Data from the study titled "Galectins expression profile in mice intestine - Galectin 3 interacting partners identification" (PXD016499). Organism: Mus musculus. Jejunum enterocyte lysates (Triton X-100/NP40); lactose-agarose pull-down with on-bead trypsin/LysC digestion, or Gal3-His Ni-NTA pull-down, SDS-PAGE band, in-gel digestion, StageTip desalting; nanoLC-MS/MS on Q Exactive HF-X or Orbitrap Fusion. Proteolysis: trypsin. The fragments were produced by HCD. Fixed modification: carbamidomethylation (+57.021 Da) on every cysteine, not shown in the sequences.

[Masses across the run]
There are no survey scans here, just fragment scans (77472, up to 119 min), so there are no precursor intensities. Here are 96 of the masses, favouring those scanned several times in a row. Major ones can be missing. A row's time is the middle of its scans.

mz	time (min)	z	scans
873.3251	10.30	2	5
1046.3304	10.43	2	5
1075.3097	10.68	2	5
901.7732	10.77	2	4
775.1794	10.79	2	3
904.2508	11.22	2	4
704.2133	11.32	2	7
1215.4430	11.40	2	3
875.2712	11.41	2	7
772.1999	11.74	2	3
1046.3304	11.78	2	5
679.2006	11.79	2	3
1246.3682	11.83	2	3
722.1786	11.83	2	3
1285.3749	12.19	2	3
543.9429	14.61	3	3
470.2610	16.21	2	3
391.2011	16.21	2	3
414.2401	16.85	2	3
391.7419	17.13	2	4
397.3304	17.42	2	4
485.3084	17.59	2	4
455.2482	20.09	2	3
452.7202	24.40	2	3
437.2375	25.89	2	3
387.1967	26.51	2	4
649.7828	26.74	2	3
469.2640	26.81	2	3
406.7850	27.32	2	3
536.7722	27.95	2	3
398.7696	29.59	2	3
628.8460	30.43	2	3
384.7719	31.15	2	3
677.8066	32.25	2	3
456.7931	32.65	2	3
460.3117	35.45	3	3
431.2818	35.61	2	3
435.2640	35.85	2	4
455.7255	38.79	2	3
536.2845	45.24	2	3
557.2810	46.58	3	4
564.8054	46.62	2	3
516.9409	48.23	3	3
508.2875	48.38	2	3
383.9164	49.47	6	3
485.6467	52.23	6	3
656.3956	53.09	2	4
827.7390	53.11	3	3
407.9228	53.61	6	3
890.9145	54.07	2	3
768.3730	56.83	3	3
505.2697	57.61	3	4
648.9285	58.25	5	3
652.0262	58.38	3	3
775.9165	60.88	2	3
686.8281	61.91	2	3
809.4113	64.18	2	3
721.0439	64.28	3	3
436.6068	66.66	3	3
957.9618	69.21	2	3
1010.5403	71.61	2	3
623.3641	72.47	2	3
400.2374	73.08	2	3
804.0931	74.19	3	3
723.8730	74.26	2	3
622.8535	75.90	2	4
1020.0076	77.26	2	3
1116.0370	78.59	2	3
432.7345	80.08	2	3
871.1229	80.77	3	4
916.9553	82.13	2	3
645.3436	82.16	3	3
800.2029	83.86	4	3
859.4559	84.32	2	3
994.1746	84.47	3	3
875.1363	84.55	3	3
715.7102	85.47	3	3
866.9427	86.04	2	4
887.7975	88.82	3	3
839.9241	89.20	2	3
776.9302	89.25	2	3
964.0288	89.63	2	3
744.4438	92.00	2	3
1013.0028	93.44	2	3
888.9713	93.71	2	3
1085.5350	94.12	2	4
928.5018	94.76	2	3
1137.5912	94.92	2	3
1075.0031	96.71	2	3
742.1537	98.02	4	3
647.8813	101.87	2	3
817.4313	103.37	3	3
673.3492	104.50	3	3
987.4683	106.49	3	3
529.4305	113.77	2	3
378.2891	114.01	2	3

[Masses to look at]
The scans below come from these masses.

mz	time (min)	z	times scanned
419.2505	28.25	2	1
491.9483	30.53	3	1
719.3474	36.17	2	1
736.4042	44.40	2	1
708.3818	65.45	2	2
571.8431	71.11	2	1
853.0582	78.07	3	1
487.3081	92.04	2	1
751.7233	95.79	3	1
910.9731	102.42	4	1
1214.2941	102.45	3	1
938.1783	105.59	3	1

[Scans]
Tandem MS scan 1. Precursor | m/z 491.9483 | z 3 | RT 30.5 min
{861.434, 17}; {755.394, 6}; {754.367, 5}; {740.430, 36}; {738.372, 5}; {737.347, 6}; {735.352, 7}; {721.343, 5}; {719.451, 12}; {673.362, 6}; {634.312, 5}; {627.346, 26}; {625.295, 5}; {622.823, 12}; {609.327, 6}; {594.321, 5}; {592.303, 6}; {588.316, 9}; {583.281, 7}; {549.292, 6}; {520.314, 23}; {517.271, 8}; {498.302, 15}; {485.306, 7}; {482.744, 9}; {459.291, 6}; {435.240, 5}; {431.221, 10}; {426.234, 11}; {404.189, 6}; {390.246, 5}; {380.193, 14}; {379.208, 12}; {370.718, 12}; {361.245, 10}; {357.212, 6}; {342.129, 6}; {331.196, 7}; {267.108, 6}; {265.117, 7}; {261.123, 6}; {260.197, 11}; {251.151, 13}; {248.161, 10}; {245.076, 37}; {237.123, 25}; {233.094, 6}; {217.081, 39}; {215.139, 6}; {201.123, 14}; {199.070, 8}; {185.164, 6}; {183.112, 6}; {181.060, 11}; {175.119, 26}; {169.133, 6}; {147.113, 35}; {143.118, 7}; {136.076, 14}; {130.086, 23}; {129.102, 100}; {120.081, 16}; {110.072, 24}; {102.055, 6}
Peptide: KAVSVKPEDPYLK - 99%
Identified fragments: 102.055 [immonium E]; 129.102 [y_1-H2O]; 130.086 [y_1-NH3]; 136.076 [immonium Y]; 147.113 [y_1]; 183.112 [b_2-NH3]; 260.197 [y_2]; 431.221 [y_7^2+]; 485.306 [b_5]; 520.314 [y_4]; 588.316 [y_10^2+]; 673.362 [y_12^2+]; 861.434 [y_7]

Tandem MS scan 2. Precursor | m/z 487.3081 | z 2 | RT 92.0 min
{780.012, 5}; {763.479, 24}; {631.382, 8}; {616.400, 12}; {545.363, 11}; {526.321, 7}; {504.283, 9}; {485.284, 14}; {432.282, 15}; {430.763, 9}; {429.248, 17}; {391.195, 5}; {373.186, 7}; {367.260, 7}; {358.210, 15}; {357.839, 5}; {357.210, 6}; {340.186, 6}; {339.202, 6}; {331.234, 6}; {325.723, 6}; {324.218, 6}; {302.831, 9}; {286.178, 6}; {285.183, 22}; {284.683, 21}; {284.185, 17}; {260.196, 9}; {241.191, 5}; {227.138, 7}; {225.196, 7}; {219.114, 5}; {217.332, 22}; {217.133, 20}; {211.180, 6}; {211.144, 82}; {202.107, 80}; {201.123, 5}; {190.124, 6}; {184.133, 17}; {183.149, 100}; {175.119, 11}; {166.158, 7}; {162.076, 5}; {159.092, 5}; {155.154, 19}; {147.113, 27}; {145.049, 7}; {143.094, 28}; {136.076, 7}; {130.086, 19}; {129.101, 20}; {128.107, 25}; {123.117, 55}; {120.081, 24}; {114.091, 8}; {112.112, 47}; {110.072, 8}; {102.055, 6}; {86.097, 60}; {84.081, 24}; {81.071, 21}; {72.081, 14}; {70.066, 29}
Peptide: [Delta:H(2)C(2)]-IAFAITAIK - 85%
Identified fragments: 84.081 [immonium K-NH3]; 86.097 [immonium L/I]; 112.112 [a_1]; 120.081 [immonium F]; 129.101 [y_1-H2O]; 130.086 [y_1-NH3]; 147.113 [y_1]; 183.149 [a_2]; 211.144 [b_2]; 219.114 [internal AF]; 260.196 [y_2]; 331.234 [y_3]; 357.210 [internal AITA]; 358.210 [b_3]; 429.248 [b_4]; 432.282 [y_4]; 545.363 [y_5]; 616.400 [y_6]; 763.479 [y_7]

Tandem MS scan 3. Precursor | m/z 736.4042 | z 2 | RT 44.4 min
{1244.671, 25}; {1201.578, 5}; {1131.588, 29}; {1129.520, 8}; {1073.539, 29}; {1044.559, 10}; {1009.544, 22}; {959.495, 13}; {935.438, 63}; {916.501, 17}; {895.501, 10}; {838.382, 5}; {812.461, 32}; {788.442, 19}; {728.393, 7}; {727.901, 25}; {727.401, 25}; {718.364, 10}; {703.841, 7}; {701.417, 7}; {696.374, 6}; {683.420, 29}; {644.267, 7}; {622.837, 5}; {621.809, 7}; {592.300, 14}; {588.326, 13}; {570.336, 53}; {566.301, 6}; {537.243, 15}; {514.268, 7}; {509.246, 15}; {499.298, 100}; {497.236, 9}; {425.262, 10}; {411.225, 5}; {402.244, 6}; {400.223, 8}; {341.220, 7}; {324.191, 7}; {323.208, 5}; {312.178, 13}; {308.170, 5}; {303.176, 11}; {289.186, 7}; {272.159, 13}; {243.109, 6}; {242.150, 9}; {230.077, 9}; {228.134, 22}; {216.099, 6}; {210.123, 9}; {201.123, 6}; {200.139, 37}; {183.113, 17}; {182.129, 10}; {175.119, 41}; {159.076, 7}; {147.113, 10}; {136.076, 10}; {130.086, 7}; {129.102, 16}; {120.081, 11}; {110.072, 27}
Peptide: QVLSQQSLYLHR - 99%
Identified fragments: 110.072 [immonium H]; 136.076 [immonium Y]; 175.119 [y_1]; 200.139 [a_2]; 210.123 [b_2-H2O]; 228.134 [b_2]; 312.178 [y_2]; 323.208 [b_3-H2O]; 324.191 [b_3-NH3]; 341.220 [b_3]; 411.225 [b_4-NH3]; 425.262 [y_3]; 514.268 [y_8-NH3^2+]; 566.301 [y_9^2+]; 588.326 [y_4]; 622.837 [y_10^2+]; 727.401 [p-H2O^2+]; 727.901 [p-H2O^2+ iso1]; 788.442 [y_6]; 916.501 [y_7]; 1044.559 [y_8]; 1131.588 [y_9]; 1244.671 [y_10]
Probably co-isolated: TGLQNM[Oxidation]ELAPVQR, charge 2, m/z 736.88; its peaks: 159.076 [b_2]; 272.159 [b_3]; 303.176 [y_2]; 400.223 [b_4]; 402.244 [y_3]; 499.298 [y_4]; 570.336 [y_5]; 683.420 [y_6]; 812.461 [y_7]; 959.495 [y_8]; 1073.539 [y_9]

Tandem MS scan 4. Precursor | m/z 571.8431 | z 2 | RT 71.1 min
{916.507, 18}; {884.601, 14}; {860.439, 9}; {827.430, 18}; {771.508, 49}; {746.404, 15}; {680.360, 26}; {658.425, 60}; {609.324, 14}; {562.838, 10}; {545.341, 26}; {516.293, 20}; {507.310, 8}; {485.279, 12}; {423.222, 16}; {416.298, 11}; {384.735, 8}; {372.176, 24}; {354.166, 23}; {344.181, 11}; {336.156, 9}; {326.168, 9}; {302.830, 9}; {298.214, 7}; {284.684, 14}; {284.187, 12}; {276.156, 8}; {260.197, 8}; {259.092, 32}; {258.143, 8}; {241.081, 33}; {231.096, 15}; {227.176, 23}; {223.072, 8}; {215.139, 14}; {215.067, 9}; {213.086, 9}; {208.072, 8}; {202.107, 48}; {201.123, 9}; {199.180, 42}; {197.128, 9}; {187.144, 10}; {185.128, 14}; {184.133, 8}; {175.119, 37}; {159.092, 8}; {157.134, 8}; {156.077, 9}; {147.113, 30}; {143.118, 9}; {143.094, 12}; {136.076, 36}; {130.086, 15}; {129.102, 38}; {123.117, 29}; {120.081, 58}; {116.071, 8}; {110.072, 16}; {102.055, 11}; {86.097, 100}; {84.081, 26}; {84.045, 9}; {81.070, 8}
Peptide: LIAVLESIER - 90%
Identified fragments: 84.045 [immonium E-H2O]; 86.097 [immonium L/I]; 102.055 [immonium E]; 175.119 [y_1]; 199.180 [a_2]; 227.176 [b_2]; 298.214 [b_3]; 562.838 [p-H2O^2+]; 746.404 [y_6]; 916.507 [y_8]

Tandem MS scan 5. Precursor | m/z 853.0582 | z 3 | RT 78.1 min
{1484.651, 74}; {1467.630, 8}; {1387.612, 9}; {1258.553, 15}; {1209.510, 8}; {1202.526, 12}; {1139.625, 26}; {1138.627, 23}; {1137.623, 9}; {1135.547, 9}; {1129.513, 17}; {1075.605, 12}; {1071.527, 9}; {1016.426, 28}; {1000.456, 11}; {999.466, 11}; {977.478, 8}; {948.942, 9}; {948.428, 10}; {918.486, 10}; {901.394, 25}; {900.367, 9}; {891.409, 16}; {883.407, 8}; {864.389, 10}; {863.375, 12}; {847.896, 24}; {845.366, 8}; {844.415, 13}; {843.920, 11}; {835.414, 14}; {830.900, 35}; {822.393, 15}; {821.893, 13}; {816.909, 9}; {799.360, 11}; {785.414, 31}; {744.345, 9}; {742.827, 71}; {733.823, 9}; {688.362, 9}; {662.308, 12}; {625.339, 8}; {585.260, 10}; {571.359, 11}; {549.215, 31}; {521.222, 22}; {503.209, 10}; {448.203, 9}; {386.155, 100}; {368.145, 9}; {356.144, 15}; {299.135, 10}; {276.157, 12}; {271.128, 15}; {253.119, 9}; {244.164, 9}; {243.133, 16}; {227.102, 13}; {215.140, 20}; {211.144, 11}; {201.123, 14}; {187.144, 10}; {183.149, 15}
Peptide: [Acetyl]-LDDYLNSPLPEEIDTNTHGDEK - 85%
Identified fragments: 183.149 [internal PL-CO]; 211.144 [internal PL]; 227.102 [internal PE]; 243.133 [a_2]; 253.119 [b_2-H2O]; 271.128 [b_2]; 276.157 [y_2]; 299.135 [internal NSP]; 356.144 [internal PEE]; 368.145 [b_3-H2O]; 386.155 [b_3]; 448.203 [y_4]; 521.222 [a_4]; 549.215 [b_4]; 585.260 [y_5]; 662.308 [b_5]; 733.823 [y_13-H2O^2+]; 742.827 [y_13^2+]; 799.360 [y_14^2+]; 845.366 [b_7-H2O]; 847.896 [y_15^2+]; 863.375 [b_7]; 891.409 [y_16^2+]; 901.394 [y_8]; 948.428 [y_17^2+]; 1016.426 [y_9]; 1129.513 [y_10]; 1258.553 [y_11]; 1387.612 [y_12]; 1467.630 [y_13-NH3]; 1484.651 [y_13]

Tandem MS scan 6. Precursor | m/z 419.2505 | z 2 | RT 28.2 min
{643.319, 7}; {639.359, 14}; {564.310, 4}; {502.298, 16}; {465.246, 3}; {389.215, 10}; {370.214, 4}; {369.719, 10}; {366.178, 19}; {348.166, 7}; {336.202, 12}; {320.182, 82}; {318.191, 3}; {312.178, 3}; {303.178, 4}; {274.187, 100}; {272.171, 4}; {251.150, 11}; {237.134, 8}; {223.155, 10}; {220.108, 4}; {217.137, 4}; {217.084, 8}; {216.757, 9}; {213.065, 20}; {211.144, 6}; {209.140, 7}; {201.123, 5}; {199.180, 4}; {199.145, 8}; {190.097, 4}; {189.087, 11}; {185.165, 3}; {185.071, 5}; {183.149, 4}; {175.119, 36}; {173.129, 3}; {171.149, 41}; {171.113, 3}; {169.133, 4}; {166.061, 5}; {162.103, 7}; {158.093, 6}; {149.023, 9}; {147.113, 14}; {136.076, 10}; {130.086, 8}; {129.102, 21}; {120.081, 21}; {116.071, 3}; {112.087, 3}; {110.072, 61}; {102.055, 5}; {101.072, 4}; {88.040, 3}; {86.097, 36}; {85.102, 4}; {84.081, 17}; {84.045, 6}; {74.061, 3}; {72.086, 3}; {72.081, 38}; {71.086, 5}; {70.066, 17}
Peptide: VVHLDVR - 99%
Identified fragments: 72.081 [immonium V]; 86.097 [immonium L/I]; 88.040 [immonium D]; 110.072 [immonium H]; 112.087 [immonium R-NH3]; 158.093 [y_1-NH3]; 171.149 [a_2]; 175.119 [y_1]; 199.145 [b_2]; 209.140 [internal VH-CO]; 223.155 [internal HL-CO]; 237.134 [internal VH]; 251.150 [internal HL]; 274.187 [y_2]; 318.191 [b_3-H2O]; 320.182 [y_5^2+]; 336.202 [b_3]; 366.178 [internal HLD]; 369.719 [y_6^2+]; 389.215 [y_3]; 465.246 [internal VHLD]; 502.298 [y_4]; 564.310 [b_5]; 639.359 [y_5]

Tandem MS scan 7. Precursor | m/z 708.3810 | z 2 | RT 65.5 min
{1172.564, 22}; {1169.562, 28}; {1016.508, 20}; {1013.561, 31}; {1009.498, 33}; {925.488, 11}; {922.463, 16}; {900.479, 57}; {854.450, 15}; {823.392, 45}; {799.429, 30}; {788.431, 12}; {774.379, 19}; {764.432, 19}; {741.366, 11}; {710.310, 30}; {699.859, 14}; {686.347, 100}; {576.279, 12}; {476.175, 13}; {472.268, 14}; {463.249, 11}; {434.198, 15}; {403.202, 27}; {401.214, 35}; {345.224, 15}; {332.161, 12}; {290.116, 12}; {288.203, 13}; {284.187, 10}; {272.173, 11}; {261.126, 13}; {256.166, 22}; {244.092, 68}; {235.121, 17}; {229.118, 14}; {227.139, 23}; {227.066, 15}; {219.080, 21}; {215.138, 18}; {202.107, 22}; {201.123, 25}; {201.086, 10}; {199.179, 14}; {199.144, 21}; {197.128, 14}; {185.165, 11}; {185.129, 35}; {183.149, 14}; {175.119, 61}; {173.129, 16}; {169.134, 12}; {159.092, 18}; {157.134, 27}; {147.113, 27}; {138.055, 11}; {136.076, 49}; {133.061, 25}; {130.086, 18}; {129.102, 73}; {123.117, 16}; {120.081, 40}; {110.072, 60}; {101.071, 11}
Peptide: LAAM[Oxidation]LTLPEDVAR - 99%
Identified fragments: 157.134 [a_2]; 175.119 [y_1]; 185.129 [b_2]; 256.166 [b_3]; 290.116 [internal AAM[Oxidation]]; 345.224 [y_3]; 403.202 [b_4]; 686.347 [y_6]; 799.429 [y_7]; 900.479 [y_8]; 1013.561 [y_9]

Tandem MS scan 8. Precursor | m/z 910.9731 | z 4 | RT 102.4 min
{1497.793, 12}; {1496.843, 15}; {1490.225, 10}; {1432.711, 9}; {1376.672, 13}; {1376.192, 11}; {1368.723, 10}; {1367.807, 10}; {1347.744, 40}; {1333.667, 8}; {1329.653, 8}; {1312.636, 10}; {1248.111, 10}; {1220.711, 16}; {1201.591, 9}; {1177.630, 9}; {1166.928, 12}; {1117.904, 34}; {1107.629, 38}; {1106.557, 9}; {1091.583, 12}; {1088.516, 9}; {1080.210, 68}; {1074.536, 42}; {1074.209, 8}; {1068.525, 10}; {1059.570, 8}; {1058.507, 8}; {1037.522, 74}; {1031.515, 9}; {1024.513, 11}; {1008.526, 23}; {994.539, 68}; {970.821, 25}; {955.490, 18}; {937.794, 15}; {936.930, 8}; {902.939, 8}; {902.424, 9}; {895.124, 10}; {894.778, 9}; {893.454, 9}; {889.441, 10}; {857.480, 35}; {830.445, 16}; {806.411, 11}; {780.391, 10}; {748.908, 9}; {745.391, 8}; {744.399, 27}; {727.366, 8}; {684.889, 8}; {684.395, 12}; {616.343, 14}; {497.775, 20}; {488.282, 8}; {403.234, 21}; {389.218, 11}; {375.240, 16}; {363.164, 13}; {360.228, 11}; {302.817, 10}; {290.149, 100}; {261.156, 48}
Peptide: AAFLQSLVEDRTESALSYYEFLLHIQQQVNK - 99%
Identified fragments: 261.156 [y_2]; 290.149 [b_3]; 360.228 [y_3]; 375.240 [a_4]; 389.218 [internal FLQ]; 403.234 [b_4]; 488.282 [y_4]; 497.775 [y_8^2+]; 616.343 [y_5]; 684.395 [y_11^2+]; 727.366 [y_6-NH3]; 744.399 [y_6]; 748.908 [y_12^2+]; 830.445 [y_13^2+]; 857.480 [y_7]; 894.778 [y_22^3+]; 937.794 [y_23^3+]; 955.490 [y_15^2+]; 970.821 [y_24^3+]; 994.539 [y_8]; 1008.526 [y_25^3+]; 1037.522 [y_26^3+]; 1074.536 [b_10]; 1080.210 [y_27^3+]; 1107.629 [y_9]; 1117.904 [y_28^3+]; 1166.928 [y_29^3+]; 1220.711 [y_10]; 1367.807 [y_11]; 1496.843 [y_12]

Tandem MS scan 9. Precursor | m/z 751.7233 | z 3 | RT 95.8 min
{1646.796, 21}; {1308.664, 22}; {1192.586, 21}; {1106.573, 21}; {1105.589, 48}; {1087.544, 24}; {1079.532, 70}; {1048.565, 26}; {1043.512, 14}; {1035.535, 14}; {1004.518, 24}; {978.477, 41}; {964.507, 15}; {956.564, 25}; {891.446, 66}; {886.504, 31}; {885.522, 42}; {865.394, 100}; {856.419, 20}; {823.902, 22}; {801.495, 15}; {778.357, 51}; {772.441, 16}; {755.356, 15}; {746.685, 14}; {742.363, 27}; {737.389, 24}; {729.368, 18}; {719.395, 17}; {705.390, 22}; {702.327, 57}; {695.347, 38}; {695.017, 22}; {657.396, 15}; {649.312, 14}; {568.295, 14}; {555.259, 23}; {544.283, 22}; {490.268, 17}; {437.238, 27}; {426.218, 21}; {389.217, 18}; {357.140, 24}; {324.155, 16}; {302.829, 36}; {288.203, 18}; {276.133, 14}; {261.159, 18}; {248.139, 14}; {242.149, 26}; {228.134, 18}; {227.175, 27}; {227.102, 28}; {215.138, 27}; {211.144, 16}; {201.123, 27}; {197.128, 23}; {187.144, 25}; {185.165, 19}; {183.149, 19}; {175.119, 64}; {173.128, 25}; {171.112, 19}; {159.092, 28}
Peptide: GLPPEIPDELITLYFENHR - 99%
Identified fragments: 171.112 [b_2]; 175.119 [y_1]; 324.155 [internal PPE]; 426.218 [y_3]; 437.238 [internal LPPE]; 555.259 [y_4]; 568.295 [internal PDELI]; 649.312 [internal PPEIPD]; 695.017 [y_17^3+]; 695.347 [y_17^3+ iso1]; 702.327 [y_5]; 823.902 [y_13^2+]; 865.394 [y_6]; 978.477 [y_7]; 1079.532 [y_8]; 1646.796 [y_13]

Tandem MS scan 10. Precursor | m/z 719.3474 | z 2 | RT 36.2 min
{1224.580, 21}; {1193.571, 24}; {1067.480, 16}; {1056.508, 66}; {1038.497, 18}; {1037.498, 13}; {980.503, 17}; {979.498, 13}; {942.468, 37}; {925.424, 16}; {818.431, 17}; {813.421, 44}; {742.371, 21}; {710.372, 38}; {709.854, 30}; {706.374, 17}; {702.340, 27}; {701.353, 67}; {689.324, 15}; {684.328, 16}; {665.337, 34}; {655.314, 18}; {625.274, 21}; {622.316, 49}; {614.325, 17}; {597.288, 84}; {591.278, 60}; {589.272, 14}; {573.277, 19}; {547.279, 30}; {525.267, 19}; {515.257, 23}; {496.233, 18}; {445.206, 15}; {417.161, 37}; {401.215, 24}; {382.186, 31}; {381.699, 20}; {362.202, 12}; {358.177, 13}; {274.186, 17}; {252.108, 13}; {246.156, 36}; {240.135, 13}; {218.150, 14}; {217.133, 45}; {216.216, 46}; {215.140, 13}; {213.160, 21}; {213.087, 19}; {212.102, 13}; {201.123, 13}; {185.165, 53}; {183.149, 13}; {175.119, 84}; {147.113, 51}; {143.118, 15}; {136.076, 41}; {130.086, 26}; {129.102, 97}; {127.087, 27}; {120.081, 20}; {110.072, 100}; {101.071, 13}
Peptide: [Delta:H(2)C(2)]-AFHNEAQVNPER - 80%
Identified fragments: 101.071 [immonium Q]; 110.072 [immonium H]; 120.081 [immonium F]; 175.119 [y_1]; 217.133 [a_2]; 382.186 [b_3]; 401.215 [y_3]; 496.233 [b_4]; 515.257 [y_4]; 597.288 [y_10^2+]; 614.325 [y_5]; 625.274 [b_5]; 813.421 [y_7]; 942.468 [y_8]; 1038.497 [y_9-H2O]; 1056.508 [y_9]; 1193.571 [y_10]

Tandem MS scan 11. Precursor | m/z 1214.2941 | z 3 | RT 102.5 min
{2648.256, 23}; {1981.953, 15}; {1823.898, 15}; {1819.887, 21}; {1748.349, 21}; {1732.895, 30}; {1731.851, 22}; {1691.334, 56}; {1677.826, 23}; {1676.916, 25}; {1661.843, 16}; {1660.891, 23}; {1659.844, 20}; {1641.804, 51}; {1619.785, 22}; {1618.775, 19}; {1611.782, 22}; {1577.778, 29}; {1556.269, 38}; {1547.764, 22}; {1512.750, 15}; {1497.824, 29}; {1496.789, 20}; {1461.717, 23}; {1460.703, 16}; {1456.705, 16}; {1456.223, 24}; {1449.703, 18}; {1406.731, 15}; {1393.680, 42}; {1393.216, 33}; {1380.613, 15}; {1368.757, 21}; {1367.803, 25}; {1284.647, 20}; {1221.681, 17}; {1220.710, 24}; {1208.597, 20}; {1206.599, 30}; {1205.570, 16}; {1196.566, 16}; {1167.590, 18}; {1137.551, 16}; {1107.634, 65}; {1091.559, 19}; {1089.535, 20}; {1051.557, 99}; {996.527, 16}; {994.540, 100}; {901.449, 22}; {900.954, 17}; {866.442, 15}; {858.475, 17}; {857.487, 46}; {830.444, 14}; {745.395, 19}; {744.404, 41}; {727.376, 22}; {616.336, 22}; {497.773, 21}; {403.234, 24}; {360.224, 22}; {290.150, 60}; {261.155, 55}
Same neutral mass as scan 8, in a different charge state and at about the same time. Shared peaks include scan 8's y_5, y_6, y_7, y_8, y_8^2+, y_9, y_10 and y_13^2+.
Peptide: AAFLQSLVEDRTESALSYYEFLLHIQQQVNK - 99%
Identified fragments: 261.155 [y_2]; 290.150 [b_3]; 360.224 [y_3]; 403.234 [b_4]; 497.773 [y_8^2+]; 616.336 [y_5]; 727.376 [y_6-NH3]; 744.404 [y_6]; 830.444 [y_13^2+]; 857.487 [y_7]; 866.442 [b_16^2+]; 900.954 [b_17-H2O^2+]; 901.449 [b_17-NH3^2+]; 994.540 [y_8]; 1107.634 [y_9]; 1137.551 [b_20^2+]; 1208.597 [p-NH3^3+]; 1220.710 [y_10]; 1547.764 [b_14]; 1981.953 [b_18]

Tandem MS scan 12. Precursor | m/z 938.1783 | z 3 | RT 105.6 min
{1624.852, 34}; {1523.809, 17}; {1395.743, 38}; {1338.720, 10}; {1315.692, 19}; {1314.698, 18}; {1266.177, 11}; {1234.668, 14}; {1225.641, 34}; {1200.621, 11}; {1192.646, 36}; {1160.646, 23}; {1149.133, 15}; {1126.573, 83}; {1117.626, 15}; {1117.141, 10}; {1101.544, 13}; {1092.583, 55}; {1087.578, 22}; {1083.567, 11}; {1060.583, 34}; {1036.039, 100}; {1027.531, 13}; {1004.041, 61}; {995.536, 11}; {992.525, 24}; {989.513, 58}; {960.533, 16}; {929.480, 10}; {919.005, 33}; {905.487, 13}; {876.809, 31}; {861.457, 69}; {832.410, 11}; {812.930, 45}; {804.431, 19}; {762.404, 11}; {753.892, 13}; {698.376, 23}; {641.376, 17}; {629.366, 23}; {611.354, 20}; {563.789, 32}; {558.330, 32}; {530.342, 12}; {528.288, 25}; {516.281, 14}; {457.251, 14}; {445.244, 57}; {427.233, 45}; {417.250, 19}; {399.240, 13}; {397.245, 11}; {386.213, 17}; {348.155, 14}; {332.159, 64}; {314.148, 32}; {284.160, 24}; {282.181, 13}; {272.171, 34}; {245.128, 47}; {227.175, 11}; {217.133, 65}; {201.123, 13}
Peptide: ALPFSLISM[Oxidation]LVTQGLVHQGYLAANPR - 99%
Identified fragments: 201.123 [internal SL]; 217.133 [internal PF-CO]; 227.175 [internal LI]; 245.128 [internal PF]; 272.171 [y_2]; 282.181 [b_3]; 314.148 [internal PFS-H2O]; 332.159 [internal PFS]; 386.213 [y_3]; 445.244 [internal LPFS]; 457.251 [y_4]; 516.281 [b_5]; 528.288 [y_5]; 558.330 [internal PFSLI]; 563.789 [y_10^2+]; 611.354 [b_6-H2O]; 629.366 [b_6]; 641.376 [y_6]; 698.376 [y_13^2+]; 753.892 [y_14-NH3^2+]; 762.404 [y_14^2+]; 804.431 [y_7]; 812.930 [y_15^2+]; 861.457 [y_8]; 919.005 [y_17^2+]; 989.513 [y_9]; 992.525 [y_18^2+]; 1004.041 [y_19-CH4SO^2+]; 1027.531 [y_19-NH3^2+]; 1036.039 [y_19^2+]; 1060.583 [y_20-CH4SO^2+]; 1083.567 [y_20-H2O^2+]; 1092.583 [y_20^2+]; 1126.573 [y_10]; 1149.133 [y_21^2+]; 1160.646 [y_22-CH4SO^2+]; 1192.646 [y_22^2+]; 1225.641 [y_11]; 1266.177 [y_23^2+]; 1314.698 [y_24^2+]; 1338.720 [y_12]; 1395.743 [y_13]; 1523.809 [y_14]; 1624.852 [y_15]

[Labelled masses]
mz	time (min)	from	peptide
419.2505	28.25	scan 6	VVHLDVR
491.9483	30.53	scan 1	KAVSVKPEDPYLK
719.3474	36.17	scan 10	[Delta:H(2)C(2)]-AFHNEAQVNPER (uncertain)
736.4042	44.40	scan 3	QVLSQQSLYLHR
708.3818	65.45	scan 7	LAAM[Oxidation]LTLPEDVAR
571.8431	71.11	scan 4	LIAVLESIER
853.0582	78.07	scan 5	[Acetyl]-LDDYLNSPLPEEIDTNTHGDEK
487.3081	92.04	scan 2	[Delta:H(2)C(2)]-IAFAITAIK
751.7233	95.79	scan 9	GLPPEIPDELITLYFENHR
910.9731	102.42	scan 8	AAFLQSLVEDRTESALSYYEFLLHIQQQVNK
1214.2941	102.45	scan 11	AAFLQSLVEDRTESALSYYEFLLHIQQQVNK
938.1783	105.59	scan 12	ALPFSLISM[Oxidation]LVTQGLVHQGYLAANPR